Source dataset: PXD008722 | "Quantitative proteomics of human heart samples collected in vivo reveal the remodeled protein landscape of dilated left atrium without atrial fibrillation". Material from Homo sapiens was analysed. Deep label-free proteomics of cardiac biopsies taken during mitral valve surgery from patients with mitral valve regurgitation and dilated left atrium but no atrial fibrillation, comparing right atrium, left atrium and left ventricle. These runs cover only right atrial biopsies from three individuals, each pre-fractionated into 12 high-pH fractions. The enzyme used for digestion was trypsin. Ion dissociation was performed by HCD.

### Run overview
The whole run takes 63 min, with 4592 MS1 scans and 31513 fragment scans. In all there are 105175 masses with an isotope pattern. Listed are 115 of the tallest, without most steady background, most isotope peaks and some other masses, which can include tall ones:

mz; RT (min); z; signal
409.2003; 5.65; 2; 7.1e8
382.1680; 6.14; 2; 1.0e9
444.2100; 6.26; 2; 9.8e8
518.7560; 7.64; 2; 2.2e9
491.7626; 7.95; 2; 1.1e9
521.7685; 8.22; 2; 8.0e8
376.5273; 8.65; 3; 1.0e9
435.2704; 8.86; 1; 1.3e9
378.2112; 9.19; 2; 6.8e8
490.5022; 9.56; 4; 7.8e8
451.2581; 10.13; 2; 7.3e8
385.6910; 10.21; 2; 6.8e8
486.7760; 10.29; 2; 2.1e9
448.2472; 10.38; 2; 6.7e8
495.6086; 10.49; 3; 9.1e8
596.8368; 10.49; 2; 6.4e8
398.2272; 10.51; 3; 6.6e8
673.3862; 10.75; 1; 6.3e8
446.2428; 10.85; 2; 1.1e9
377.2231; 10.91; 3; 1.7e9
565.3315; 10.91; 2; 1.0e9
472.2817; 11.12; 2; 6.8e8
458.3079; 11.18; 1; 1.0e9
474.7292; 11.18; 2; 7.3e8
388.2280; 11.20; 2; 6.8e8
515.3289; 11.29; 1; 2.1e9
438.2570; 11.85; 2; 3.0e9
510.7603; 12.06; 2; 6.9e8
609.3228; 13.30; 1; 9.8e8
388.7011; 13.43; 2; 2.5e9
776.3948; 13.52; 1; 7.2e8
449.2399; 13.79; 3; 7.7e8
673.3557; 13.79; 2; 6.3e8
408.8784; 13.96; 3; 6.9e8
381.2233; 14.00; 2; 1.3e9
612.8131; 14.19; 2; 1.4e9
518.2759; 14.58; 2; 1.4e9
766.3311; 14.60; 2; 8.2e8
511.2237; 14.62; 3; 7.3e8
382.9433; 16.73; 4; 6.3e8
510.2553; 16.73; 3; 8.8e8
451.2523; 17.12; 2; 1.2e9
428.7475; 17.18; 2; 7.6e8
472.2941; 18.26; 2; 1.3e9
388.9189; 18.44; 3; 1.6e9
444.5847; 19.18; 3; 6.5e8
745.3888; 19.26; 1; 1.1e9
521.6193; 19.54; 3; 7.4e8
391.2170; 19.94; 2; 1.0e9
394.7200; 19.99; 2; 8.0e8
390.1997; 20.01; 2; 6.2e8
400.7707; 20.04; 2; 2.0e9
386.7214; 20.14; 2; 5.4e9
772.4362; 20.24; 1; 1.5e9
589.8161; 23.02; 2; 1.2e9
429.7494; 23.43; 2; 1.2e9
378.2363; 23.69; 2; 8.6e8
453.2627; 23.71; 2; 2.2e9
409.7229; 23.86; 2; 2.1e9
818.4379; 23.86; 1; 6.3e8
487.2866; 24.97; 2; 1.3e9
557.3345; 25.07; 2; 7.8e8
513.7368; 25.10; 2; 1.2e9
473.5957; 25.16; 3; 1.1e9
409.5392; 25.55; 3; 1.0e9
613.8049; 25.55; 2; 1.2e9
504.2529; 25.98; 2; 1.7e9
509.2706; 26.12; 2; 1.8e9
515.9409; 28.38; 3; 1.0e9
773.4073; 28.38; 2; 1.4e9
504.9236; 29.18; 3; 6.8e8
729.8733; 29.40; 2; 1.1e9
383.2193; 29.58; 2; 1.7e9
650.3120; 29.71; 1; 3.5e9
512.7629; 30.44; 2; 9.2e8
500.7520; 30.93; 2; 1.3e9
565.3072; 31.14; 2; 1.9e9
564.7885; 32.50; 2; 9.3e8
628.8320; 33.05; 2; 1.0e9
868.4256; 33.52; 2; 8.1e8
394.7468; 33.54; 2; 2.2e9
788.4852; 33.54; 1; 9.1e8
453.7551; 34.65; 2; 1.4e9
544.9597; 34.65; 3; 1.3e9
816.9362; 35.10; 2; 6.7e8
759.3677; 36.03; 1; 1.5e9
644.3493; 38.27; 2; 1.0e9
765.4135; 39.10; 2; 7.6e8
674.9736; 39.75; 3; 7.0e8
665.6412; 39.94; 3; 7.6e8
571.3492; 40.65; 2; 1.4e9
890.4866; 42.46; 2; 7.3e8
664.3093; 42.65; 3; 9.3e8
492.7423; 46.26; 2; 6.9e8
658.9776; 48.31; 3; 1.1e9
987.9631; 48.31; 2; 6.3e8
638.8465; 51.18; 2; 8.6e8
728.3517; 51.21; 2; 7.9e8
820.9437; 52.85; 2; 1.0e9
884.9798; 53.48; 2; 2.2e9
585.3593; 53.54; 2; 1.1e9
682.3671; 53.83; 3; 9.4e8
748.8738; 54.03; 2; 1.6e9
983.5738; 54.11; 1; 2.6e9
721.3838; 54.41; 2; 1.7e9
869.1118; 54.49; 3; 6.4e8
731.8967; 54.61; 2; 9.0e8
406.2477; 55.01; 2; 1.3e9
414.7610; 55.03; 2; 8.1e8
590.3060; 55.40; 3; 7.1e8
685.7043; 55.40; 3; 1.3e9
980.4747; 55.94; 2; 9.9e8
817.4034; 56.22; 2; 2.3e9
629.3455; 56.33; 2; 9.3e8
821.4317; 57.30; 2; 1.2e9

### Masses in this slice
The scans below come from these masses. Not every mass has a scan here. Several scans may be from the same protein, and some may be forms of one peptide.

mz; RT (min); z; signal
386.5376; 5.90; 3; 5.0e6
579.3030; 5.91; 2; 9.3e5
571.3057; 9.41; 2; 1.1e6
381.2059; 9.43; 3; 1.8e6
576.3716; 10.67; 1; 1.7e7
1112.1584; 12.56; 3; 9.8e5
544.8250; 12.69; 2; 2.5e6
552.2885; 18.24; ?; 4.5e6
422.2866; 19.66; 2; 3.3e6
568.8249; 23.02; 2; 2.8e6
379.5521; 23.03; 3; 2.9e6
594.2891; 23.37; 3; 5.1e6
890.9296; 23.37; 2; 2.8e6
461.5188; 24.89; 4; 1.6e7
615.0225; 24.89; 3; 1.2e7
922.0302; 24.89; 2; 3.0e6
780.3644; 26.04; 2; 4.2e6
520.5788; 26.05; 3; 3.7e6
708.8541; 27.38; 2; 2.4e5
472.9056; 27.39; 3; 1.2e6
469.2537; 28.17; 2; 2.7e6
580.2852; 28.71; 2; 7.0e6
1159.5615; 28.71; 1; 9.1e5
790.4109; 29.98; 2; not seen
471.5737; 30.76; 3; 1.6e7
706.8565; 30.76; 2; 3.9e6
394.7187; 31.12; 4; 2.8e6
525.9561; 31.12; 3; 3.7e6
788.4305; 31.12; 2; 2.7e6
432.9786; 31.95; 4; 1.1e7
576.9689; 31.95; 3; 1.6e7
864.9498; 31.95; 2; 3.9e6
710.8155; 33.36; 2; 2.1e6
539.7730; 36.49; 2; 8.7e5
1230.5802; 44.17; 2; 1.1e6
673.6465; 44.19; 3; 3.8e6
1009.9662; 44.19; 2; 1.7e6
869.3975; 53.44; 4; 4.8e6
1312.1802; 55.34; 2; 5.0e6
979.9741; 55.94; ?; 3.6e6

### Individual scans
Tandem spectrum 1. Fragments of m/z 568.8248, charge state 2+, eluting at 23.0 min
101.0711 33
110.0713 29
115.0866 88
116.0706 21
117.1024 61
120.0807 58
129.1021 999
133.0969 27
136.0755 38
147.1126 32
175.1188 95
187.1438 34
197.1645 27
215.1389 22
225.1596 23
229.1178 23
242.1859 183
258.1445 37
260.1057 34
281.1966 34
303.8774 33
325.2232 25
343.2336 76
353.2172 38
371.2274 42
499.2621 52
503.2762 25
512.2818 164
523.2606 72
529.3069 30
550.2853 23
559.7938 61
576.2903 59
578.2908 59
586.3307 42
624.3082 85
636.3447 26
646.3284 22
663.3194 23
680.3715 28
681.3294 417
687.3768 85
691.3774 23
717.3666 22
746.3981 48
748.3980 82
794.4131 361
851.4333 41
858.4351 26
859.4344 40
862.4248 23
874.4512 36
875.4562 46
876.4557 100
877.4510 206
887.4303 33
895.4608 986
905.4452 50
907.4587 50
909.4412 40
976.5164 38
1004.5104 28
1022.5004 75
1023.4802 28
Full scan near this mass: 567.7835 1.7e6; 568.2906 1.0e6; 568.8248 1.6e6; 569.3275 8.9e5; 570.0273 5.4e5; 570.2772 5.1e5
Explained peaks: immonium F = 120.0807, y1 = 175.1188, TL-CO internal = 187.1438, TL internal = 215.1389, b2-NH3 = 225.1596, b2 = 242.1859, b3-H2O = 325.2232, b3 = 343.2336, y10-H2O^2 = 503.2762, y10^2 = 512.2818, y5 = 523.2606, y6 = 624.3082, y7-H2O = 663.3194, y7 = 681.3294, y8 = 794.4131, y9-H2O = 877.4510, y9 = 895.4608
Best match: IKTLGTGSFGR
Certainty: 0.99
From: cAMP-dependent protein kinase catalytic subunit alpha (PRKACA, P17612)

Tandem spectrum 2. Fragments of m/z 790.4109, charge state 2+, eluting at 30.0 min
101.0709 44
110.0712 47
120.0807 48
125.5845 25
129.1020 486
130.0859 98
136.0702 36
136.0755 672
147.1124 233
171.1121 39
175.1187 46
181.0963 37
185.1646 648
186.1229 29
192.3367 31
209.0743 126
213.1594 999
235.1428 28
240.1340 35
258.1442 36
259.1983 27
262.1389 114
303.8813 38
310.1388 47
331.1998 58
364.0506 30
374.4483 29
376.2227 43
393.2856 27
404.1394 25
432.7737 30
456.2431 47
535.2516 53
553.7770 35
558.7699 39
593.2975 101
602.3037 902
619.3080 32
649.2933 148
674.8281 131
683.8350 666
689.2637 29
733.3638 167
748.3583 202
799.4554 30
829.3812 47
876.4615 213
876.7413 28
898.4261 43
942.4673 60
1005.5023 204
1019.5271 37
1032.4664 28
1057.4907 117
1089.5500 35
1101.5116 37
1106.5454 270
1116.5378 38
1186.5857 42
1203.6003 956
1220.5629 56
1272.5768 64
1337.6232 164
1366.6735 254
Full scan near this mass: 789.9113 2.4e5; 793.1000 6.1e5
Explained peaks: y1-H2O = 129.1020, y1-NH3 = 130.0859, immonium Y = 136.0755, y1 = 147.1124, a2 = 185.1646, b2 = 213.1594, EK-H2O internal = 240.1340, EK internal = 258.1442, y2 = 262.1389, b3 = 376.2227, PTEK internal = 456.2431, y4 = 535.2516, y9^2 = 553.7770, y10-H2O^2 = 593.2975, y10^2 = 602.3037, y5 = 649.2933, y11-H2O^2 = 674.8281, y11^2 = 683.8350, y12^2 = 733.3638, y6 = 748.3583, y7 = 876.4615, y8 = 1005.5023, y9 = 1106.5454, b10-H2O = 1186.5857, y10 = 1203.6003, y11 = 1366.6735
Best match: IVYPTEKVNC[Carbamidomethyl]LDK at M+1
Certainty: 0.99
From: LIM and SH3 domain protein 1 (LASP1, Q14847)

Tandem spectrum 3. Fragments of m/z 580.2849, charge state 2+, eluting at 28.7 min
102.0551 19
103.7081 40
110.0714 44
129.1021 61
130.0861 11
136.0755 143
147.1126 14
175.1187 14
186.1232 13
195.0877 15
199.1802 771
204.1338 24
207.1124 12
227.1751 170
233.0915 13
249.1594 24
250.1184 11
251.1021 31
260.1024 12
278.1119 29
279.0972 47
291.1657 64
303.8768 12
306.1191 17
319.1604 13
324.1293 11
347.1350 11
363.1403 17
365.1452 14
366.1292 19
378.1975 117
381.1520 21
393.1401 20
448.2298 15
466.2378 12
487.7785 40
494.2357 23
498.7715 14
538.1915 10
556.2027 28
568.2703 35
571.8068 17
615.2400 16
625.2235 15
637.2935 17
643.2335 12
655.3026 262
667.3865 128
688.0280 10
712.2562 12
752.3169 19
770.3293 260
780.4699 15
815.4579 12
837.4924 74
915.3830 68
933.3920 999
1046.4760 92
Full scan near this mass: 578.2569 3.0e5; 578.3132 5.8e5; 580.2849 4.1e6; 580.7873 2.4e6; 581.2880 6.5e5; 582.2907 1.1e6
Explained peaks: y1-H2O = 129.1021, y1-NH3 = 130.0861, immonium Y = 136.0755, y1 = 147.1126, y2-H2O = 186.1232, a2 = 199.1802, y2 = 204.1338, b2 = 227.1751, SW[Trp->Kynurenin]-CO internal = 250.1184, YD-CO internal = 251.1021, SW[Trp->Kynurenin]-H2O internal = 260.1024, SW[Trp->Kynurenin] internal = 278.1119, YD internal = 279.0972, y3 = 291.1657, SW[Trp->Kynurenin]S-H2O internal = 347.1350, SW[Trp->Kynurenin]S internal = 365.1452, YDS internal = 366.1292, y4 = 378.1975, DSW[Trp->Kynurenin] internal = 393.1401, YDSW[Trp->Kynurenin] internal = 556.2027, y5 = 568.2703, y6-H2O = 637.2935, y6 = 655.3026, y7-H2O = 752.3169, y7 = 770.3293, y8-H2O = 915.3830, y8 = 933.3920, y9 = 1046.4760
Best match: LIYDSW[Trp->Kynurenin]SSGK
Certainty: 0.90
From: Ketimine reductase mu-crystallin (CRYM, Q14894)

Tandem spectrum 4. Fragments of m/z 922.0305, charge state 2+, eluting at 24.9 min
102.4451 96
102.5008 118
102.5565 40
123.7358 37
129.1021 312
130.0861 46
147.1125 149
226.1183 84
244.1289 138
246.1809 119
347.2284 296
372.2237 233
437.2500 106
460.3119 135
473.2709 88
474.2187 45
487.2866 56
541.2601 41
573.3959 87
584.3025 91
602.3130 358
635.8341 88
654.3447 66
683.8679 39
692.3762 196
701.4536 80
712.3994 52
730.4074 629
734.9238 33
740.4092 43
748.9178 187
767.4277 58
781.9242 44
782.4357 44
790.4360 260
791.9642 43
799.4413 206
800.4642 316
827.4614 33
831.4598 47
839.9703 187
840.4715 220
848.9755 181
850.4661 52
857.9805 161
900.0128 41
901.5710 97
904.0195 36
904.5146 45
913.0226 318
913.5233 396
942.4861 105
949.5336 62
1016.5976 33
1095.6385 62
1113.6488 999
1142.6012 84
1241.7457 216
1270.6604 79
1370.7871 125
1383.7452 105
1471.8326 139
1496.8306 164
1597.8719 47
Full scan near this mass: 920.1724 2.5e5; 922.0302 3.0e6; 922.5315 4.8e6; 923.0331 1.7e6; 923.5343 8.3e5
Explained peaks: y1-H2O = 129.1021, y1-NH3 = 130.0861, y1 = 147.1125, b2-H2O = 226.1183, b2 = 244.1289, y2 = 246.1809, y3 = 347.2284, b3 = 372.2237, y4 = 460.3119, b4 = 473.2709, DKTE internal = 474.2187, KTEK internal = 487.2866, PDTVQ internal = 541.2601, y5 = 573.3959, b5-H2O = 584.3025, b5 = 602.3130, b11^2 = 635.8341, PDTVQL internal = 654.3447, b12-NH3^2 = 683.8679, b12^2 = 692.3762, y6 = 701.4536, b6-H2O = 712.3994, b6 = 730.4074, b13-NH3^2 = 740.4092, b13^2 = 748.9178, b14-H2O^2 = 790.4360, b14^2 = 799.4413, y14^2 = 800.4642, b7 = 827.4614, b15-H2O^2 = 839.9703, b15-H2O^2 13C = 840.4715, b15^2 = 848.9755, y15^2 = 857.9805, y8 = 901.5710, prec-H2O^2 = 913.0226, prec-NH3^2 = 913.5233, b8 = 942.4861, y9 = 1016.5976, y10-H2O = 1095.6385, y10 = 1113.6488, b10 = 1142.6012, y11 = 1241.7457, b11 = 1270.6604, y12 = 1370.7871, b12 = 1383.7452, y13 = 1471.8326, b13 = 1496.8306, b14 = 1597.8719
Best match: KDKTEKPDTVQLLTVK
Certainty: 0.99
From: A-kinase anchor protein 12 (AKAP12, Q02952)

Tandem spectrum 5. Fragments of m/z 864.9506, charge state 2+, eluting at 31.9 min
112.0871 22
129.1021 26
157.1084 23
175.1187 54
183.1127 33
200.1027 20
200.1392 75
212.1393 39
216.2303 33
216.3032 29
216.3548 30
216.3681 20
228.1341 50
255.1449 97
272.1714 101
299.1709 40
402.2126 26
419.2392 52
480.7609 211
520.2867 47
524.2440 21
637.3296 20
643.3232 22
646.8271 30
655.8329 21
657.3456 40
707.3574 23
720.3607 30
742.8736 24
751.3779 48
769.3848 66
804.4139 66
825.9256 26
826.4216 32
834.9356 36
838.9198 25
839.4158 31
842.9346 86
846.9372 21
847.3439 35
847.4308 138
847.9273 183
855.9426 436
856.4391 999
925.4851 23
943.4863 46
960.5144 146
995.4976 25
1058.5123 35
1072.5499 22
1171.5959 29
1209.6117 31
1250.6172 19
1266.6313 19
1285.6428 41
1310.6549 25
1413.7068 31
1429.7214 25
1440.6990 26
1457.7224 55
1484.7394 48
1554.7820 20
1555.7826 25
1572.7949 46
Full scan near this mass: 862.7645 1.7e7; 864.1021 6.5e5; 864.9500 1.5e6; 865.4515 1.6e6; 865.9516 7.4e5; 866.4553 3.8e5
Explained peaks: immonium R-NH3 = 112.0871, y1-H2O = 157.1084, y1 = 175.1187, AQ internal = 200.1027, a2 = 200.1392, b2 = 228.1341, y2-NH3 = 255.1449, y2 = 272.1714, b3 = 299.1709, y3-NH3 = 402.2126, y3 = 419.2392, y7^2 = 480.7609, y4 = 520.2867, b5-NH3 = 524.2440, b6-NH3 = 637.3296, y10-NH3^2 = 643.3232, b11-H2O^2 = 646.8271, b11^2 = 655.8329, y5 = 657.3456, y11-NH3^2 = 707.3574, b12-H2O^2 = 720.3607, y12-NH3^2 = 742.8736, y12^2 = 751.3779, b7 = 769.3848, y6 = 804.4139, prec-H2O^2 = 855.9426, prec-NH3^2 = 856.4391, b8 = 925.4851, y7-NH3 = 943.4863, y7 = 960.5144, y8-NH3 = 1058.5123, b9 = 1072.5499, y9-NH3 = 1171.5959, b10 = 1209.6117, y10-NH3 = 1285.6428, b11 = 1310.6549, y11-NH3 = 1413.7068, b12-NH3 = 1440.6990, b12 = 1457.7224, y12-NH3 = 1484.7394, b13 = 1554.7820, b13 13C = 1555.7826
Best match: QVAQNLDRFHTFPR
Certainty: 0.99
From: Delta-1-pyrroline-5-carboxylate dehydrogenase, mitochondrial (ALDH4A1, P30038)

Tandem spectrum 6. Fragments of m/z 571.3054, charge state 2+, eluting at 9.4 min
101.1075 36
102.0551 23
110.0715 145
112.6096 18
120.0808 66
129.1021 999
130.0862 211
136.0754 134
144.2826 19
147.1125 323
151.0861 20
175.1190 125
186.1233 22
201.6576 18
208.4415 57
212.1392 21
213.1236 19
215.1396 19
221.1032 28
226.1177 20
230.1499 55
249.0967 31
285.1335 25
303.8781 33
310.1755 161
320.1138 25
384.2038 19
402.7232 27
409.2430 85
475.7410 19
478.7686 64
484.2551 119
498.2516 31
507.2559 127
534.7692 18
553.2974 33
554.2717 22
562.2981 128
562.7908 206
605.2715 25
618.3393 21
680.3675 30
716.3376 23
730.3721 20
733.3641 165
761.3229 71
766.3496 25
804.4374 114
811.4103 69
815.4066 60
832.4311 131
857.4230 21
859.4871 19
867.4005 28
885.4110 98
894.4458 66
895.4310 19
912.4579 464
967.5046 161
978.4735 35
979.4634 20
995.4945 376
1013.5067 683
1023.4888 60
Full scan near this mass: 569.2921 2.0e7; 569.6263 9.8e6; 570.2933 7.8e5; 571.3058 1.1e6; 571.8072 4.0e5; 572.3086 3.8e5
Explained peaks: a1 = 101.1075, y1-H2O = 129.1021, y1-NH3 = 130.0862, immonium Y = 136.0754, y1 = 147.1125, b2-H2O = 212.1392, b2-NH3 = 213.1236, b2 = 230.1499, y2 = 310.1755, y3 = 409.2430, b8^2 = 498.2516, y8^2 = 507.2559, prec-H2O^2 = 562.2981, prec-NH3^2 = 562.7908, b5 = 618.3393, y5 = 680.3675, b6-NH3 = 716.3376, b6 = 733.3641, a7 = 804.4374, y6 = 811.4103, b7-NH3 = 815.4066, b7 = 832.4311, y7-H2O = 894.4458, y7-NH3 = 895.4310, y7 = 912.4579, a8 = 967.5046, b8-NH3 = 978.4735, b8 = 995.4945, y8 = 1013.5067
Best match: KTTMRDVYK
Certainty: 0.99
From: Rab GDP dissociation inhibitor beta (GDI2, P50395)

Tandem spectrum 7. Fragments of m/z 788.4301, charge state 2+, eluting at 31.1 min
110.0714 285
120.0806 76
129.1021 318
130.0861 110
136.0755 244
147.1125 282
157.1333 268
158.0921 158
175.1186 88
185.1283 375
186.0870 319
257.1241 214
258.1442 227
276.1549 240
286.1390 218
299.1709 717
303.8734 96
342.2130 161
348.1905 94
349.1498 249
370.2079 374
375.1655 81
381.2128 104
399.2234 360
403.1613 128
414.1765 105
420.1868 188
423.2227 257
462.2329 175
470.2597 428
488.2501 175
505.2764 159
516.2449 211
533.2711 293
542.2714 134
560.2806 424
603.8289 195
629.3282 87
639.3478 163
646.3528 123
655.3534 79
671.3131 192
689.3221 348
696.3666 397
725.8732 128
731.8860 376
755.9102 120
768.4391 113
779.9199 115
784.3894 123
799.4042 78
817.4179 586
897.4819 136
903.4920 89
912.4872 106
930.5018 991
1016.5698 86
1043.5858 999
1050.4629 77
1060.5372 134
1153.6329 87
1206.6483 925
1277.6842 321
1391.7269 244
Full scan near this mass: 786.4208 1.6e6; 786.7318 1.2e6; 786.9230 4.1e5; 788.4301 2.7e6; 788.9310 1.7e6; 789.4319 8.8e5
Explained peaks: immonium H = 110.0714, immonium F = 120.0806, y1-H2O = 129.1021, y1-NH3 = 130.0861, immonium Y = 136.0755, y1 = 147.1125, a2 = 157.1333, AN-CO internal = 158.0921, b2 = 185.1283, AN internal = 186.0870, ANA internal = 257.1241, y2-H2O = 258.1442, y2 = 276.1549, b3 = 299.1709, a4 = 342.2130, AYI internal = 348.1905, NAY internal = 349.1498, b4 = 370.2079, EHF internal = 414.1765, ANAY internal = 420.1868, y3 = 423.2227, NAYI internal = 462.2329, a5 = 505.2764, b5-NH3 = 516.2449, b5 = 533.2711, y4-H2O = 542.2714, y4 = 560.2806, y9^2 = 603.8289, b6-NH3 = 629.3282, y10^2 = 639.3478, b6 = 646.3528, y5-H2O = 671.3131, y5 = 689.3221, y11^2 = 696.3666, y12^2 = 731.8860, prec-NH3^2 = 779.9199, y6-H2O = 799.4042, y6 = 817.4179, y7-H2O = 912.4872, y7 = 930.5018, b9 = 1016.5698, y8 = 1043.5858, b10 = 1153.6329, y9 = 1206.6483, y10 = 1277.6842, y11 = 1391.7269
Best match: IANAYIIKEHFEK
Certainty: 0.99
From: Regulator of microtubule dynamics protein 1 (RMDN1, Q96DB5)

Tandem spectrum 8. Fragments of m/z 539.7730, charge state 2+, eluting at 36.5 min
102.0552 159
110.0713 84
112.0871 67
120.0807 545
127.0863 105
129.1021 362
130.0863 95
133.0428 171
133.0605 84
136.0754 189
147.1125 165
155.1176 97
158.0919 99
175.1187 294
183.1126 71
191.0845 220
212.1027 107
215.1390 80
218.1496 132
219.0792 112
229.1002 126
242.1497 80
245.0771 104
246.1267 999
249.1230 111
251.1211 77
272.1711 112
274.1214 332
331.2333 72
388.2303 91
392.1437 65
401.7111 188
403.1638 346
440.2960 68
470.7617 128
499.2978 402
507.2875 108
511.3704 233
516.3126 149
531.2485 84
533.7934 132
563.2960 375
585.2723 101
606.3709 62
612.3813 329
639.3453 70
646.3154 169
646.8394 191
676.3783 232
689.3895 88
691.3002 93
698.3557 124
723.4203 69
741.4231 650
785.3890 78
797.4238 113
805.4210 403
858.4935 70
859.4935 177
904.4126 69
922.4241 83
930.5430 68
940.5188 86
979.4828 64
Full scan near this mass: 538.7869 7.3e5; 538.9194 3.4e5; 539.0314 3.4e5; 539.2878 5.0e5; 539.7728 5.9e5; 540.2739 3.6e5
Explained peaks: immonium E = 102.0552, immonium R-NH3 = 112.0871, a1 = 133.0428, y1-NH3 = 158.0919, y1 = 175.1187, IGA internal = 242.1497, a2 = 246.1267, b2 = 274.1214, b3 = 403.1638, y5-CH4SO = 499.2978, y5 = 563.2960, y6-CH4SO = 612.3813, y6 = 676.3783, y7-CH4SO = 741.4231, y7 = 805.4210
Best match: C[Carbamidomethyl]LEIGALM[Oxidation]R
Certainty: 0.99
From: TRIO and F-actin-binding protein (TRIOBP, Q9H2D6)

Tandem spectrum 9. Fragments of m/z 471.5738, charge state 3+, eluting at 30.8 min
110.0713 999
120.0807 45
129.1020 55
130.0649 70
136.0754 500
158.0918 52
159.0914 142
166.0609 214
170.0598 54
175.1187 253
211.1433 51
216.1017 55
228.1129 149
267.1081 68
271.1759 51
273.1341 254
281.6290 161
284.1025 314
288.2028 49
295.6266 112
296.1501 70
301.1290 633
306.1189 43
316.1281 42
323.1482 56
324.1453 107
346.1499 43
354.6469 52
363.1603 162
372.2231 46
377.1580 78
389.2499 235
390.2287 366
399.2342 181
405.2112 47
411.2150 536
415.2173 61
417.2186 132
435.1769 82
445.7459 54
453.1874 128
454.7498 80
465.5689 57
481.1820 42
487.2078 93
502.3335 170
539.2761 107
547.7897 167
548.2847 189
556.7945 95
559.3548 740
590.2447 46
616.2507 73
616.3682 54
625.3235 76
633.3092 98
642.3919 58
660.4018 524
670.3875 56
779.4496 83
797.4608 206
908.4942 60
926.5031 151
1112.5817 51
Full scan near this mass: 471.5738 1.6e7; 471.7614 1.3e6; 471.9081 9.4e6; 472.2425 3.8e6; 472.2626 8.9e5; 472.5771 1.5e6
Explained peaks: immonium H = 110.0713, immonium Y = 136.0754, y1-NH3 = 158.0918, immonium W = 159.0914, y1 = 175.1187, EH internal = 267.1081, y2-NH3 = 271.1759, a2 = 273.1341, y2 = 288.2028, HW-CO internal = 296.1501, b2 = 301.1290, WE internal = 316.1281, HW internal = 324.1453, y3-NH3 = 372.2231, b5^2 = 377.1580, y3 = 389.2499, y7-H2O^2 = 390.2287, y7^2 = 399.2342, y10^3 = 417.2186, HWE-H2O internal = 435.1769, HWE internal = 453.1874, y8-H2O^2 = 454.7498, prec-H2O^3 = 465.5689, b3 = 487.2078, y4 = 502.3335, y9-H2O^2 = 547.7897, y9-NH3^2 = 548.2847, y9^2 = 556.7945, y5 = 559.3548, HWEH internal = 590.2447, b4 = 616.2507, y10^2 = 625.3235, y6-H2O = 642.3919, y6 = 660.4018, y7-H2O = 779.4496, y7 = 797.4608, y8-H2O = 908.4942, y8 = 926.5031, y9 = 1112.5817
Best match: YHWEHTGLTLR
Certainty: 0.99
From: Apolipoprotein B-100 (APOB, P04114)

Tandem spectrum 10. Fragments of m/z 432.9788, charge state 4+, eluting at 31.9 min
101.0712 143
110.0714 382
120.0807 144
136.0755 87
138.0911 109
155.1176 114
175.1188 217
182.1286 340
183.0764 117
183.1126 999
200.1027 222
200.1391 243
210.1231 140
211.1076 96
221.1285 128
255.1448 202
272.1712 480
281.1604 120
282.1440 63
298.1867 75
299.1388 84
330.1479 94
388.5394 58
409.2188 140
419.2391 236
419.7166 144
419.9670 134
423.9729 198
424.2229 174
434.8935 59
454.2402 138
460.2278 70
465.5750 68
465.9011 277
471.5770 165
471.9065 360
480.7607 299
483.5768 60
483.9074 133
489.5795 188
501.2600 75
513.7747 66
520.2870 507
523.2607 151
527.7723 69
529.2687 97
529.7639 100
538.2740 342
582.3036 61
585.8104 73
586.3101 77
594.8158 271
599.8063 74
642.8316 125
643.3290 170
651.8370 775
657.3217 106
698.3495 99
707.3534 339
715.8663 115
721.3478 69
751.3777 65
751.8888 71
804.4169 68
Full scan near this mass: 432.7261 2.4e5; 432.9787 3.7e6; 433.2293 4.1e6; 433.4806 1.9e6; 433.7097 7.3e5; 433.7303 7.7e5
The same neutral mass as scan 5, at another charge and at about the same time. Recurring here: that scan's y1, y2, y3, y4, y6, y7^2 and y12^2.
Explained peaks: a1 = 101.0712, immonium H = 110.0714, immonium F = 120.0807, y1 = 175.1188, AQ internal = 200.1027, a2 = 200.1391, y3^2 = 210.1231, b2-NH3 = 211.1076, y2-NH3 = 255.1448, y2 = 272.1712, b3-H2O = 281.1604, b3-NH3 = 282.1440, b4-H2O = 409.2188, y3 = 419.2391, y10^3 = 434.8935, b8-H2O^2 = 454.2402, y7^2 = 480.7607, y12^3 = 501.2600, y4 = 520.2870, b5-H2O = 523.2607, b9-H2O^2 = 527.7723, y8-H2O^2 = 529.2687, y8-NH3^2 = 529.7639, y8^2 = 538.2740, y9-H2O^2 = 585.8104, y9-H2O^2 13C = 586.3101, y9^2 = 594.8158, y10-H2O^2 = 642.8316, y10-NH3^2 = 643.3290, y10^2 = 651.8370, y11-NH3^2 = 707.3534, y11^2 = 715.8663, y12^2 = 751.3777, y6 = 804.4169
Best match: QVAQNLDRFHTFPR
Certainty: 0.99
From: Delta-1-pyrroline-5-carboxylate dehydrogenase, mitochondrial (ALDH4A1, P30038)

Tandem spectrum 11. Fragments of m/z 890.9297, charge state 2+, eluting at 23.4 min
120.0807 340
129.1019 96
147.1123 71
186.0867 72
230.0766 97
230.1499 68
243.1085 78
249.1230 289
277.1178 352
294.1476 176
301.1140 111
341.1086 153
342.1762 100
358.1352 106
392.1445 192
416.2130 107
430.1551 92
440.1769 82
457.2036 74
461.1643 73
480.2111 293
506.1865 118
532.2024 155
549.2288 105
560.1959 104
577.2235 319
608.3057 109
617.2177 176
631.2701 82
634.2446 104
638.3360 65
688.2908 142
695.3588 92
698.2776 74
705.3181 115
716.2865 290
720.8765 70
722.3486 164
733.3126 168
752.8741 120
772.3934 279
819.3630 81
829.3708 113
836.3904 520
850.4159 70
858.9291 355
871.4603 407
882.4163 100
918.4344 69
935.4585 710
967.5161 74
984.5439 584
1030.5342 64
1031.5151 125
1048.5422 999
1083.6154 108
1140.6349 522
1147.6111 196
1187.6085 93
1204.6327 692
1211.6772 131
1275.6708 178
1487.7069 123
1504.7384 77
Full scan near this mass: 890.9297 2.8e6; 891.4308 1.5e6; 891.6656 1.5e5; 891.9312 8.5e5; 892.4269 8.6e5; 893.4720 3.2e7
Explained peaks: immonium F = 120.0807, y1-H2O = 129.1019, y1 = 147.1123, NA internal = 186.0867, DN internal = 230.0766, y2-CH4SO = 230.1499, NAG internal = 243.1085, a2 = 249.1230, b2 = 277.1178, y2 = 294.1476, DNA internal = 301.1140, NAGV internal = 342.1762, DNAG internal = 358.1352, b3 = 392.1445, y4-CH4SO = 416.2130, EDNA internal = 430.1551, y4 = 480.2111, b4 = 506.1865, a5 = 549.2288, b5-NH3 = 560.1959, b5 = 577.2235, y5 = 608.3057, b6-NH3 = 617.2177, b6 = 634.2446, y12^2 = 638.3360, y13^2 = 695.3588, y6-NH3 = 705.3181, b7-NH3 = 716.2865, y14-CH4SO^2 = 720.8765, y6 = 722.3486, b7 = 733.3126, y14^2 = 752.8741, y7-CH4SO = 772.3934, y7-NH3 = 819.3630, b8-NH3 = 829.3708, y7 = 836.3904, prec-CH4SO^2 = 858.9291, y8-CH4SO = 871.4603, prec-NH3^2 = 882.4163, y8-NH3 = 918.4344, y8 = 935.4585, y9-CH4SO = 984.5439, y9-H2O = 1030.5342, y9-NH3 = 1031.5151, y9 = 1048.5422, y10-CH4SO = 1083.6154, y11-CH4SO = 1140.6349, y10 = 1147.6111, y11-NH3 = 1187.6085, y11 = 1204.6327, y12-CH4SO = 1211.6772, y12 = 1275.6708, b14 = 1487.7069, y14 = 1504.7384
Best match: FEDNAGVIVNNKGEM[Oxidation]K
Certainty: 0.99
From: Large ribosomal subunit protein uL14 (RPL23, P62829)

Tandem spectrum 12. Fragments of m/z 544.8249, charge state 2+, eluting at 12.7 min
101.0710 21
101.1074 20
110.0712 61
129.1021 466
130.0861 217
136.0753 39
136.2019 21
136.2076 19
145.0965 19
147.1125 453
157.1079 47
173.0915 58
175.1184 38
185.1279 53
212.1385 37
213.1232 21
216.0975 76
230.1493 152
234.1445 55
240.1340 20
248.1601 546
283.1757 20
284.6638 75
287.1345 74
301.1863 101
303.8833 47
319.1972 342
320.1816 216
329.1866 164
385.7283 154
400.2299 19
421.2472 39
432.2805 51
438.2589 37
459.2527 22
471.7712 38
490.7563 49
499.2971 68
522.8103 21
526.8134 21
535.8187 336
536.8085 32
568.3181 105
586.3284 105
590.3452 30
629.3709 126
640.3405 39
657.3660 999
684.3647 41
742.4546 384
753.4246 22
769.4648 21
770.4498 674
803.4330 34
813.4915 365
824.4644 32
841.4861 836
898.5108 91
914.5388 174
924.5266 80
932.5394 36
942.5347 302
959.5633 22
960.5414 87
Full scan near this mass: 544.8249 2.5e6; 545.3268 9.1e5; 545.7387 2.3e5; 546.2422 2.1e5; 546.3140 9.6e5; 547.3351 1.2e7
Explained peaks: immonium K = 101.1074, y1-H2O = 129.1021, y1-NH3 = 130.0861, TA-CO internal = 145.0965, y1 = 147.1125, TA internal = 173.0915, AI internal = 185.1279, y2-H2O = 230.1493, y2 = 248.1601, b6-H2O^2 = 284.6638, y3-H2O = 301.1863, y3 = 319.1972, b7-H2O^2 = 320.1816, b8^2 = 385.7283, b4 = 400.2299, b9^2 = 421.2472, y4 = 432.2805, b10^2 = 471.7712, b5 = 499.2971, prec-H2O^2 = 535.8187, b6-H2O = 568.3181, b6 = 586.3284, y6 = 590.3452, a7 = 629.3709, b7-NH3 = 640.3405, b7 = 657.3660, a8 = 742.4546, b8-NH3 = 753.4246, b8 = 770.4498, a9 = 813.4915, b9-NH3 = 824.4644, b9 = 841.4861, a10 = 914.5388, b10-H2O = 924.5266, y10 = 932.5394, b10 = 942.5347
Best match: RTAAVSAIATK
Certainty: 0.99
From: Ketimine reductase mu-crystallin (CRYM, Q14894)

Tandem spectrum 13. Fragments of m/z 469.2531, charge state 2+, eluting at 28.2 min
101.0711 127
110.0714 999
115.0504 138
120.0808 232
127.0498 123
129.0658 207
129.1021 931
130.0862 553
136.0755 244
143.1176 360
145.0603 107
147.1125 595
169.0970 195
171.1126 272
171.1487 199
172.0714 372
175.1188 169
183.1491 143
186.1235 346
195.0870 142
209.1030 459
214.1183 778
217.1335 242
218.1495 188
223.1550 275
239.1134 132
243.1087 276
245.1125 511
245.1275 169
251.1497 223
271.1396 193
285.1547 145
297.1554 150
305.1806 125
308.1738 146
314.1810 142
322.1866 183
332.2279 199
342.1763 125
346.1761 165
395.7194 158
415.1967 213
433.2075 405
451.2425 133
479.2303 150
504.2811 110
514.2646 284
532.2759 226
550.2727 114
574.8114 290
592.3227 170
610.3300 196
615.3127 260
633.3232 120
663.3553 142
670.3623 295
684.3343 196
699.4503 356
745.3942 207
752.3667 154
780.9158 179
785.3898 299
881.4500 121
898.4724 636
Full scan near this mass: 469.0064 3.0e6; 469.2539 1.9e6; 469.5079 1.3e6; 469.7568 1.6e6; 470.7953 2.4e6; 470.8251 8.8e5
Explained peaks: -
Best match: unassigned

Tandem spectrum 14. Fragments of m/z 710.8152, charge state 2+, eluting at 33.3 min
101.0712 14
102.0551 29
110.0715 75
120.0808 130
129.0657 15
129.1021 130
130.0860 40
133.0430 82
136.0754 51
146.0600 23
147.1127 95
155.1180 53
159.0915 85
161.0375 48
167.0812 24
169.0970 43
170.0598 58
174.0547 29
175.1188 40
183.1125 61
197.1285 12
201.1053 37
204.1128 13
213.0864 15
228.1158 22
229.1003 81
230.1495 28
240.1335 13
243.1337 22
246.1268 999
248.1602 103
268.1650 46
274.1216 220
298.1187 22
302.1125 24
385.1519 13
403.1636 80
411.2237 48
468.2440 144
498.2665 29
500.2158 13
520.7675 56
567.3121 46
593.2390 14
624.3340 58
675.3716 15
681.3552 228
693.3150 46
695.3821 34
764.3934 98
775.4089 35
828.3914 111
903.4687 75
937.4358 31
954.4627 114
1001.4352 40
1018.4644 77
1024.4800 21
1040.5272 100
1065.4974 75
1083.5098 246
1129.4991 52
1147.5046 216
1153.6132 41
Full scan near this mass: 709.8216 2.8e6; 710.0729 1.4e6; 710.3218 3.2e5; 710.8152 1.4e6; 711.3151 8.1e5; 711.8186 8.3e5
Explained peaks: immonium E = 102.0551, y1-H2O = 129.1021, y1-NH3 = 130.0860, a1 = 133.0430, immonium Y = 136.0754, y1 = 147.1127, immonium W = 159.0915, y2-H2O = 230.1495, IE internal = 243.1337, a2 = 246.1268, y2 = 248.1602, b2 = 274.1216, b3-H2O = 385.1519, b3 = 403.1636, y3 = 411.2237, y4 = 468.2440, y5 = 567.3121, b4 = 593.2390, y6 = 624.3340, y7 = 681.3552, y8-CH4SO = 764.3934, y8 = 828.3914, y9-CH4SO = 954.4627, y9-NH3 = 1001.4352, y9 = 1018.4644, y10-CH4SO = 1083.5098, y10-H2O = 1129.4991, y10 = 1147.5046
Best match: C[Carbamidomethyl]IEW[Trp->Kynurenin]M[Oxidation]GGVGYTK
Certainty: 0.90
From: Short/branched chain specific acyl-CoA dehydrogenase, mitochondrial (ACADSB, P45954)

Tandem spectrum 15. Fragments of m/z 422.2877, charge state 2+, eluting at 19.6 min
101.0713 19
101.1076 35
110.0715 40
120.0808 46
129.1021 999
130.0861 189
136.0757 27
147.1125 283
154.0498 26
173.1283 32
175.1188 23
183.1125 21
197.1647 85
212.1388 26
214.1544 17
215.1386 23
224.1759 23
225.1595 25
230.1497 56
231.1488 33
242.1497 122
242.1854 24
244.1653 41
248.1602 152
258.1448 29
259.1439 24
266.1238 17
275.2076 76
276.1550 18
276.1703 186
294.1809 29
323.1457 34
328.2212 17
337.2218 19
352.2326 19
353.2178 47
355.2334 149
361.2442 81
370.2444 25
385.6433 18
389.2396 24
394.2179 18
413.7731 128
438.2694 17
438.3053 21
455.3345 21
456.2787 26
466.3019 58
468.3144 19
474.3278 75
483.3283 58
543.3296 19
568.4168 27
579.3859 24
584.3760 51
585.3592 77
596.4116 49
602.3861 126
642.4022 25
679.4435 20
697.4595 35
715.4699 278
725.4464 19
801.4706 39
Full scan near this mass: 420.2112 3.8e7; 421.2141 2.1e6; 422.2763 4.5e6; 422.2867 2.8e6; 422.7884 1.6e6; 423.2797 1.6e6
Explained peaks: immonium Q = 101.0713, a1 = 101.1076, y1-H2O = 129.1021, y1-NH3 = 130.0861, y1 = 147.1125, LQ-CO internal = 214.1544, LT internal = 215.1386, b2-H2O = 224.1759, b2-NH3 = 225.1595, y2-H2O = 230.1497, LQ internal = 242.1497, b2 = 242.1854, y2 = 248.1602, LLT internal = 328.2212, b3-H2O = 352.2326, b3-NH3 = 353.2178, LQL internal = 355.2334, y3 = 361.2442, b3 = 370.2444, prec-NH3^2 = 413.7731, a4 = 455.3345, QLLT internal = 456.2787, b4-NH3 = 466.3019, LQLL internal = 468.3144, y4 = 474.3278, b4 = 483.3283, a5 = 568.4168, b5-NH3 = 579.3859, y5-H2O = 584.3760, y5-NH3 = 585.3592, b5 = 596.4116, y5 = 602.3861, b6-H2O = 679.4435, b6 = 697.4595, y6 = 715.4699
Best match: KLQLLTK
Certainty: 0.99
From: Axin interactor, dorsalization-associated protein (AIDA, Q96BJ3)

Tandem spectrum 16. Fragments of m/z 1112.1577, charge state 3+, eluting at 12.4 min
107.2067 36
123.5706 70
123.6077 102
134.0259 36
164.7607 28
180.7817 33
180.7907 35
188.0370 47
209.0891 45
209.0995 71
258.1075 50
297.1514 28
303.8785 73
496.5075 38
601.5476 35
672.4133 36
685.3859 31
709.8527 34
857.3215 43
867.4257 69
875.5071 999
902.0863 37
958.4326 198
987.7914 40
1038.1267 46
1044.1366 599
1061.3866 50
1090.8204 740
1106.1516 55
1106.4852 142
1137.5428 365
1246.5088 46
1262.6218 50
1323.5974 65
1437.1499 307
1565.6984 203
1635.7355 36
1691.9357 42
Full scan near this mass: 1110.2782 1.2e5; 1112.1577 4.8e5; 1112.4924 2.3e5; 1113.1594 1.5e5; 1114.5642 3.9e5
Explained peaks: -
Best match: not identified

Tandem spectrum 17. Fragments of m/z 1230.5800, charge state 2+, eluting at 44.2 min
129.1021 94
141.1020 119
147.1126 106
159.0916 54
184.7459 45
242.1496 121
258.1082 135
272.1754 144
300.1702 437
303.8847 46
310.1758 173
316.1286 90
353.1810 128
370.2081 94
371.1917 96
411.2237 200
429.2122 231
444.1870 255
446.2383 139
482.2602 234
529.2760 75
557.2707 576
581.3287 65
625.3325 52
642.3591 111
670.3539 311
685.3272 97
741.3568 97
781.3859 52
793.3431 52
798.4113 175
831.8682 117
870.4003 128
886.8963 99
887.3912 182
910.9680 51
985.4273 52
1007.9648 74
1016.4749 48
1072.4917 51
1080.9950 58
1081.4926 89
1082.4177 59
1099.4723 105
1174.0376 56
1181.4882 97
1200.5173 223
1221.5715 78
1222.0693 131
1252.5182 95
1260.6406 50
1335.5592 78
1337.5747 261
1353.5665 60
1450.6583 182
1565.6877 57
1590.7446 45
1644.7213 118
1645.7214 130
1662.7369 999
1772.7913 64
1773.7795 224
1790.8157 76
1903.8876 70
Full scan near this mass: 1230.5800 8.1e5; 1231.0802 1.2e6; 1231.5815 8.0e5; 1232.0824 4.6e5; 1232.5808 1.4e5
Explained peaks: y1-H2O = 129.1021, y1 = 147.1126, immonium W = 159.0916, QI internal = 242.1496, EQ internal = 258.1082, a2 = 272.1754, b2 = 300.1702, y2 = 310.1758, WE internal = 316.1286, EQI-H2O internal = 353.1810, QIQ internal = 370.2081, EQI internal = 371.1917, y3 = 411.2237, b3 = 429.2122, WEQ internal = 444.1870, y4 = 482.2602, a4 = 529.2760, b4 = 557.2707, y5 = 581.3287, a5 = 642.3591, b5 = 670.3539, y6 = 741.3568, b6-NH3 = 781.3859, b6 = 798.4113, y14^2 = 831.8682, y7 = 870.4003, y15-H2O^2 = 886.8963, y15-NH3^2 = 887.3912, y8 = 985.4273, y17-NH3^2 = 1007.9648, y17^2 = 1016.4749, y18-NH3^2 = 1072.4917, y18^2 = 1080.9950, y18^2 13C = 1081.4926, y9 = 1099.4723, y19^2 = 1174.0376, y10 = 1200.5173, prec-H2O^2 = 1221.5715, prec-NH3^2 = 1222.0693, b10 = 1260.6406, y11 = 1337.5747, y12 = 1450.6583, y13 = 1565.6877, b13 = 1590.7446, y14-H2O = 1644.7213, y14-NH3 = 1645.7214, y14 = 1662.7369, y15-H2O = 1772.7913, y15-NH3 = 1773.7795, y16 = 1903.8876
Best match: IWEQIQPDLHTNDEC[Carbamidomethyl]VATYK
Certainty: 0.99
From: Aminoacyl tRNA synthase complex-interacting multifunctional protein 1 (AIMP1, Q12904)

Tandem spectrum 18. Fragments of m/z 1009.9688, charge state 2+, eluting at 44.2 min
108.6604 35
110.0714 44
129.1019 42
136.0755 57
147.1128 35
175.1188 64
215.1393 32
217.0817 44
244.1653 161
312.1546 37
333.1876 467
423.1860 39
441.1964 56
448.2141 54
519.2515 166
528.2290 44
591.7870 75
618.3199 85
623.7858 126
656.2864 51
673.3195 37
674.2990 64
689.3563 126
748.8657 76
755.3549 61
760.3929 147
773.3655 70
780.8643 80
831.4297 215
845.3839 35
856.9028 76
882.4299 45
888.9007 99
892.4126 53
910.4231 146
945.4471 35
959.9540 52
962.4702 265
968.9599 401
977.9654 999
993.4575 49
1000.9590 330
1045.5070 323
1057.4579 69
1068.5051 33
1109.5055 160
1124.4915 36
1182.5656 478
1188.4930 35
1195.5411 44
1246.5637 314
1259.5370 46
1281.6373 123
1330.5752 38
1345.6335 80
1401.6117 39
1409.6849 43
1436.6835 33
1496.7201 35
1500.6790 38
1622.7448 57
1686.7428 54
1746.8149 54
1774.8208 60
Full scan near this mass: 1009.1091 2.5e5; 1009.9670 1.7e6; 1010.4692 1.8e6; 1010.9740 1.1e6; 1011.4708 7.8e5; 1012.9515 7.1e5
Explained peaks: immonium H = 110.0714, y1 = 175.1188, a2 = 215.1393, SE internal = 217.0817, b3-H2O = 312.1546, y3 = 333.1876, b4-H2O = 441.1964, y4 = 448.2141, y5 = 519.2515, b5-H2O = 528.2290, y12-CH4SO^2 = 591.7870, y6 = 618.3199, y12^2 = 623.7858, b6-H2O = 656.2864, y13^2 = 673.3195, b6 = 674.2990, y7 = 689.3563, y15-CH4SO^2 = 748.8657, b7-H2O = 755.3549, y8 = 760.3929, b7 = 773.3655, y15^2 = 780.8643, y9 = 831.4297, y16^2 = 845.3839, y17-CH4SO^2 = 856.9028, a8 = 882.4299, y17^2 = 888.9007, b8-H2O = 892.4126, b8 = 910.4231, y18^2 = 945.4471, y10 = 962.4702, prec-CH4SO^2 = 977.9654, b9-CH4SO = 993.4575, prec-H2O^2 = 1000.9590, y11-CH4SO = 1045.5070, b9 = 1057.4579, y11 = 1109.5055, y12-CH4SO = 1182.5656, b10 = 1188.4930, b11-CH4SO = 1195.5411, y12 = 1246.5637, b11 = 1259.5370, y13-CH4SO = 1281.6373, b12 = 1330.5752, y13 = 1345.6335, b13 = 1401.6117, y14-CH4SO = 1409.6849, b14-CH4SO = 1436.6835, y15-CH4SO = 1496.7201, b14 = 1500.6790, b16-CH4SO = 1622.7448, b16 = 1686.7428
Best match: ELSESQVHM[Oxidation]MAAAVADGTR
Certainty: 0.99
From: A-kinase anchor protein 12 (AKAP12, Q02952)

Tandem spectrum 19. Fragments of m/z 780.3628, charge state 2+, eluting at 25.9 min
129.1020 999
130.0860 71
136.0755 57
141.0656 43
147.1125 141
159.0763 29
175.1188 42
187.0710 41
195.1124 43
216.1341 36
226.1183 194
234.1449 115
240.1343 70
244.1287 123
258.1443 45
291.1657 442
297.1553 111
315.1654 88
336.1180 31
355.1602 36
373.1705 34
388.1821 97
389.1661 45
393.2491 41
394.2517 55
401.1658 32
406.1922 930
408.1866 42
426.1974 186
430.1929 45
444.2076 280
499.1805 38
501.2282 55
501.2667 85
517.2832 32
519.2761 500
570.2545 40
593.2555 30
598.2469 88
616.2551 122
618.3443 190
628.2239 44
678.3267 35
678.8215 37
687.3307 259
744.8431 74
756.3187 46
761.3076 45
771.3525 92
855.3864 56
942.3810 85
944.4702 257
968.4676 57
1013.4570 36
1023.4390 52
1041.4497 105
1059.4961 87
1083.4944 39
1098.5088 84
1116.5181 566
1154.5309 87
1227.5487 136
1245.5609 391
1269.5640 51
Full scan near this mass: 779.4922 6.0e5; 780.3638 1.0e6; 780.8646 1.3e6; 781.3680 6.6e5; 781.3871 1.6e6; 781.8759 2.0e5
Explained peaks: y1-H2O = 129.1020, y1-NH3 = 130.0860, immonium Y = 136.0755, y1 = 147.1125, a2 = 159.0763, b2 = 187.0710, y2-H2O = 216.1341, y2 = 234.1449, KE-H2O internal = 240.1343, DK internal = 244.1287, KE internal = 258.1443, y3 = 291.1657, b3-H2O = 297.1553, b3 = 315.1654, GDY internal = 336.1180, DKE-H2O internal = 355.1602, DKE internal = 373.1705, y4-H2O = 388.1821, y4-NH3 = 389.1661, y4 = 406.1922, b4-H2O = 426.1974, DKEG internal = 430.1929, b4 = 444.2076, GDYY internal = 499.1805, b5 = 501.2282, y5-H2O = 501.2667, y5 = 519.2761, b6-H2O = 598.2469, b6 = 616.2551, y6 = 618.3443, y12-H2O^2 = 678.3267, y12-NH3^2 = 678.8215, y12^2 = 687.3307, y13^2 = 744.8431, b7-H2O = 761.3076, prec-H2O^2 = 771.3525, b8 = 942.3810, y8 = 944.4702, a9 = 1013.4570, b9-H2O = 1023.4390, b9 = 1041.4497, y9 = 1059.4961, y10-H2O = 1098.5088, y10 = 1116.5181, b10 = 1154.5309, y11-H2O = 1227.5487, y11 = 1245.5609, b11 = 1269.5640
Best match: ADKEGDYYVLN[Deamidated]GSK
Certainty: 0.99
From: Short/branched chain specific acyl-CoA dehydrogenase, mitochondrial (ACADSB, P45954)

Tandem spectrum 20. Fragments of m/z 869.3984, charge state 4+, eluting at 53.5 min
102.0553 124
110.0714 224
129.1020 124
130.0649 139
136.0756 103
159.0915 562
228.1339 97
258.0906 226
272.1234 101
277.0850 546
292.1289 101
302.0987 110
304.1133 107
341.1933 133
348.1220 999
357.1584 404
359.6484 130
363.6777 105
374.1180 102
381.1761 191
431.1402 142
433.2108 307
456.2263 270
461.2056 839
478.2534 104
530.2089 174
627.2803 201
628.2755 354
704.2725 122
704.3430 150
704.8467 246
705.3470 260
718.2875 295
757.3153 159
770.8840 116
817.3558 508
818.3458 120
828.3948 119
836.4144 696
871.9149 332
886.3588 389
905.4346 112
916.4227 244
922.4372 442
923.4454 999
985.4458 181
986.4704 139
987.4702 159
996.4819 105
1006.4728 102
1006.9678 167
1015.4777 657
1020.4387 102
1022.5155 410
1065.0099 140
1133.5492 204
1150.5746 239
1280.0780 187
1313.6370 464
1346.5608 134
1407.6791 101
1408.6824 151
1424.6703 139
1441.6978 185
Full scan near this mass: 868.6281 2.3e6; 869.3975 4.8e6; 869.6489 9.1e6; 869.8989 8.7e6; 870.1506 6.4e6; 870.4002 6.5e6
Explained peaks: immonium E = 102.0553, immonium H = 110.0714, y1-H2O = 129.1020, immonium Y = 136.0756, immonium W = 159.0915, VQ internal = 228.1339, PC[Carbamidomethyl] internal = 258.0906, VGD internal = 272.1234, b2 = 277.0850, QY internal = 292.1289, GDE internal = 302.0987, TSD internal = 304.1133, y3 = 341.1933, b3 = 348.1220, PC[Carbamidomethyl]V internal = 357.1584, DEE internal = 374.1180, GDEE internal = 431.1402, a4 = 433.2108, PC[Carbamidomethyl]VV internal = 456.2263, b4 = 461.2056, y4 = 478.2534, PC[Carbamidomethyl]VVGD internal = 628.2755, b6 = 718.2875, y13^2 = 770.8840, b7 = 817.3558, y14^2 = 828.3948, y7 = 836.4144, y15^2 = 871.9149, y8-H2O = 905.4346, b8 = 916.4227, y16^2 = 922.4372, y8 = 923.4454, y17-H2O^2 = 1006.4728, y17-NH3^2 = 1006.9678, y17^2 = 1015.4777, y9 = 1022.5155, y18^2 = 1065.0099, y10-NH3 = 1133.5492, y10 = 1150.5746, y22^2 = 1280.0780, y11 = 1313.6370, b12 = 1346.5608, y12-NH3 = 1424.6703, y12 = 1441.6978
Best match: M[Oxidation]EAIPC[Carbamidomethyl]VVGDEEVWTSDVQYQVSPFNHGHK
Certainty: 0.99
From: Delta-1-pyrroline-5-carboxylate dehydrogenase, mitochondrial (ALDH4A1, P30038)

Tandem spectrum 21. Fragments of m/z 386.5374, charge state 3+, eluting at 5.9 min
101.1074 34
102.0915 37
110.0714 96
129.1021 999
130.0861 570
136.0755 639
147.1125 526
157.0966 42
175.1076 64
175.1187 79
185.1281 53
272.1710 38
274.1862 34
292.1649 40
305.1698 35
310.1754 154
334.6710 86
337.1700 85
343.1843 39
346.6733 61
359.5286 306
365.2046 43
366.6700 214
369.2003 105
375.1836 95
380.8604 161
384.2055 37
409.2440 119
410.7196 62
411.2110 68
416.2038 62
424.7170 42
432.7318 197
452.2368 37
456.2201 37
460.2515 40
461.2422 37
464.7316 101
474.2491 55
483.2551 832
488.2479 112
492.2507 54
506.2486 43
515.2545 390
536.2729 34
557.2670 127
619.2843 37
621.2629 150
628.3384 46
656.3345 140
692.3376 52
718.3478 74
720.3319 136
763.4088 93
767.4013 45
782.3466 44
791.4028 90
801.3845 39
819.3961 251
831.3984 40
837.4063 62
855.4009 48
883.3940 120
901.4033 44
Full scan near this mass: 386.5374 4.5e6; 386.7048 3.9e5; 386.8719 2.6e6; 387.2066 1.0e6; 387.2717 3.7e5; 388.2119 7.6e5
Relative to scan 6, the neutral mass is about 15.99 Da heavier. The peaks in common include scan 6's y1, y2 and y3. Moved by the same mass, divided by the ion's charge: scan 6's b8^2 to 506.2486, y8^2 to 515.2545.
Explained peaks: a1 = 101.1074, y1-H2O = 129.1021, y1-NH3 = 130.0861, immonium Y = 136.0755, y1 = 147.1125, b3-H2O^2 = 157.0966, y2-H2O = 292.1649, y2 = 310.1754, prec-CH4SO^3 = 365.2046, b6-NH3^2 = 366.6700, b6^2 = 375.1836, prec-NH3^3 = 380.8604, y3 = 409.2440, b7-NH3^2 = 416.2038, b7^2 = 424.7170, y7-CH4SO^2 = 432.7318, y7-NH3^2 = 456.2201, y7^2 = 464.7316, y8-CH4SO^2 = 483.2551, b8^2 = 506.2486, y8^2 = 515.2545, y6-CH4SO = 763.4088, b7-NH3 = 831.3984
Best match: KTTM[Oxidation]RDVYK
Certainty: 0.99
From: Rab GDP dissociation inhibitor beta (GDI2, P50395)

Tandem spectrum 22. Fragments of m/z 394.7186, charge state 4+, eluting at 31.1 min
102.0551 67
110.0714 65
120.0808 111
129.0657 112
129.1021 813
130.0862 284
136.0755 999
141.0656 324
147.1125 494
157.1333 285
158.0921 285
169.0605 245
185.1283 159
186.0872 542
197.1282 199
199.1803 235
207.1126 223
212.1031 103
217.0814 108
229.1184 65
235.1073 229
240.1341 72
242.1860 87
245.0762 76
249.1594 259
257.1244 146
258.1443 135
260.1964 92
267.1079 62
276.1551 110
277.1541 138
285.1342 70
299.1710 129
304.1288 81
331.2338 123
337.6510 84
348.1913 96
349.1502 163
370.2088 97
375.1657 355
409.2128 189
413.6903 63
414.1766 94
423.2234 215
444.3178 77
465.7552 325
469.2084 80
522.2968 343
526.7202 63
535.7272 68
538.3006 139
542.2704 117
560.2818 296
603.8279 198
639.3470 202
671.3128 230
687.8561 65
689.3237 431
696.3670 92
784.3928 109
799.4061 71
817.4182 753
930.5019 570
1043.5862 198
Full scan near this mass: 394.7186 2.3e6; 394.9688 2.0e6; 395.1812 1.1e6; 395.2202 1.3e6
Same neutral mass as scan 7, in a different charge state and at about the same time. Recurring here: scan 7's y4, y5, y6, y7, y8, y9^2, y10^2 and y11^2.
Explained peaks: immonium E = 102.0551, immonium H = 110.0714, immonium F = 120.0808, y1-H2O = 129.1021, y1-NH3 = 130.0862, immonium Y = 136.0755, y1 = 147.1125, a2 = 157.1333, AN-CO internal = 158.0921, b2 = 185.1283, AN internal = 186.0872, AY-CO internal = 207.1126, AY internal = 235.1073, IK internal = 242.1860, YI-CO internal = 249.1594, ANA internal = 257.1244, y2-H2O = 258.1443, EH internal = 267.1079, y2 = 276.1551, YI internal = 277.1541, HF internal = 285.1342, b3 = 299.1710, AYI internal = 348.1913, NAY internal = 349.1502, b4 = 370.2088, y6^2 = 409.2128, EHF internal = 414.1766, y3 = 423.2234, y7^2 = 465.7552, y8^2 = 522.2968, y4-H2O = 542.2704, y4 = 560.2818, y9^2 = 603.8279, y10^2 = 639.3470, y5-H2O = 671.3128, y11-NH3^2 = 687.8561, y5 = 689.3237, y11^2 = 696.3670, y6-H2O = 799.4061, y6 = 817.4182, y7 = 930.5019, y8 = 1043.5862
Best match: IANAYIIKEHFEK
Certainty: 0.99
From: Regulator of microtubule dynamics protein 1 (RMDN1, Q96DB5)

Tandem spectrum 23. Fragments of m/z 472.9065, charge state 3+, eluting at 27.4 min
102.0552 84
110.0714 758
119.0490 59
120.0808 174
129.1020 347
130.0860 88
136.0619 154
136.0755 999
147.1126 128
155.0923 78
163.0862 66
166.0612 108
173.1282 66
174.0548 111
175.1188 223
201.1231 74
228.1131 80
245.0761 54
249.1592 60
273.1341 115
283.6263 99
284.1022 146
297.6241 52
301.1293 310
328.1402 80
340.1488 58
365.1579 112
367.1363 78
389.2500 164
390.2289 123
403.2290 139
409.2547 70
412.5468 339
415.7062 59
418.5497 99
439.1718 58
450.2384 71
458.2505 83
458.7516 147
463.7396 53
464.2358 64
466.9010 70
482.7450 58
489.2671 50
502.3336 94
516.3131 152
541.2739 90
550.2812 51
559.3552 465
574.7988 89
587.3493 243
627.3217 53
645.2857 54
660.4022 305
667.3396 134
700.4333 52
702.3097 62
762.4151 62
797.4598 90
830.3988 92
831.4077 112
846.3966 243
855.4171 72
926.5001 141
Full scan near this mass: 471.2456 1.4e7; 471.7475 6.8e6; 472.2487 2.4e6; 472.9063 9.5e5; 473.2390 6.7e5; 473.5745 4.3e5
Compared with scan 9, this peptide measures about 4.00 Da heavier. Shared peaks include that scan's b2, y1, y3, y4, y5, y6, y7 and y8. Moved by the same mass, divided by the ion's charge: scan 9's y10^2 to 627.3217, y10^3 to 418.5497.
Explained peaks: immonium E = 102.0552, immonium H = 110.0714, immonium Y = 136.0755, y1 = 175.1188, a2 = 273.1341, b2 = 301.1293, HW[Trp->Kynurenin] internal = 328.1402, y3 = 389.2500, y7-H2O^2 = 390.2289, y10^3 = 418.5497, prec-H2O^3 = 466.9010, y4 = 502.3336, y9-NH3^2 = 550.2812, y5 = 559.3552, y10^2 = 627.3217, y6 = 660.4022, y7 = 797.4598, y8 = 926.5001
Best match: YHW[Trp->Kynurenin]EHTGLTLR
Certainty: 0.90
From: Apolipoprotein B-100 (APOB, P04114)

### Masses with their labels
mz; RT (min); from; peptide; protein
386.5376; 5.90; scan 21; KTTM[Oxidation]RDVYK; GDI2
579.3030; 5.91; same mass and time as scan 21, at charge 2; KTTM[Oxidation]RDVYK; GDI2
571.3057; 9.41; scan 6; KTTMRDVYK; GDI2
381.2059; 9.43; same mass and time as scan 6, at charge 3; KTTMRDVYK; GDI2
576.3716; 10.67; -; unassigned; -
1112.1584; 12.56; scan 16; unassigned; -
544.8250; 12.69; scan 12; RTAAVSAIATK; CRYM
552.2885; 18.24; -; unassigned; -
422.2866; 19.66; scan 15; KLQLLTK; AIDA
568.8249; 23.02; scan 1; IKTLGTGSFGR; PRKACA
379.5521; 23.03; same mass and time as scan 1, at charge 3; IKTLGTGSFGR; PRKACA
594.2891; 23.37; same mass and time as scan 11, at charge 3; FEDNAGVIVNNKGEM[Oxidation]K; RPL23
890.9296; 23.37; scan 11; FEDNAGVIVNNKGEM[Oxidation]K; RPL23
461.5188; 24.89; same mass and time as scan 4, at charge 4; KDKTEKPDTVQLLTVK; AKAP12
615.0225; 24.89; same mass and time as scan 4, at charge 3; KDKTEKPDTVQLLTVK; AKAP12
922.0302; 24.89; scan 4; KDKTEKPDTVQLLTVK; AKAP12
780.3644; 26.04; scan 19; ADKEGDYYVLN[Deamidated]GSK; ACADSB
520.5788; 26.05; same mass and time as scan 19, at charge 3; ADKEGDYYVLN[Deamidated]GSK; ACADSB
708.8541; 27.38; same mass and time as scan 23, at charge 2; YHW[Trp->Kynurenin]EHTGLTLR; APOB
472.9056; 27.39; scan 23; YHW[Trp->Kynurenin]EHTGLTLR; APOB
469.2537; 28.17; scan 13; unassigned; -
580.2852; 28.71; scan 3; LIYDSW[Trp->Kynurenin]SSGK; CRYM
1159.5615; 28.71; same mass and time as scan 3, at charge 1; LIYDSW[Trp->Kynurenin]SSGK; CRYM
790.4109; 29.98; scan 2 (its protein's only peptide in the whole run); IVYPTEKVNC[Carbamidomethyl]LDK at M+1; LASP1 (rests on one peptide)
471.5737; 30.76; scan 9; YHWEHTGLTLR; APOB
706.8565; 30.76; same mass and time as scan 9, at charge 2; YHWEHTGLTLR; APOB
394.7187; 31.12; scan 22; IANAYIIKEHFEK; RMDN1
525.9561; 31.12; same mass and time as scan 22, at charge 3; IANAYIIKEHFEK; RMDN1
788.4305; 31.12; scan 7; IANAYIIKEHFEK; RMDN1
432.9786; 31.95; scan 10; QVAQNLDRFHTFPR; ALDH4A1
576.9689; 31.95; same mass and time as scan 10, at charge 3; QVAQNLDRFHTFPR; ALDH4A1
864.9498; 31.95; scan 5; QVAQNLDRFHTFPR; ALDH4A1
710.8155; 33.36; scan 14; C[Carbamidomethyl]IEW[Trp->Kynurenin]M[Oxidation]GGVGYTK; ACADSB
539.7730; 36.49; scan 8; C[Carbamidomethyl]LEIGALM[Oxidation]R; TRIOBP
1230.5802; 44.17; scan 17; IWEQIQPDLHTNDEC[Carbamidomethyl]VATYK; AIMP1
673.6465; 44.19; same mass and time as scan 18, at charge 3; ELSESQVHM[Oxidation]MAAAVADGTR; AKAP12
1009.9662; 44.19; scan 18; ELSESQVHM[Oxidation]MAAAVADGTR; AKAP12
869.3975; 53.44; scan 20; M[Oxidation]EAIPC[Carbamidomethyl]VVGDEEVWTSDVQYQVSPFNHGHK; ALDH4A1
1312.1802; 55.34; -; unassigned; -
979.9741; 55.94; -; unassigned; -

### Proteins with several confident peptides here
- Scans 3 and 12: 2 peptides of Ketimine reductase mu-crystallin (CRYM, Q14894). These scans cover residues 119-129 and 305-314 of its 314 residues.
- Scans 4 and 18: 2 peptides of A-kinase anchor protein 12 (AKAP12, Q02952). These scans cover residues 187-202 and 883-901 of its 1782 residues.
- Scans 5, 10 and 20: 2 peptides of Delta-1-pyrroline-5-carboxylate dehydrogenase, mitochondrial (ALDH4A1, P30038). These scans cover residues 61-90 and 297-310 of its 563 residues.
- Scans 14 and 19: 2 peptides of Short/branched chain specific acyl-CoA dehydrogenase, mitochondrial (ACADSB, P45954). These scans cover residues 192-205 and 385-396 of its 432 residues.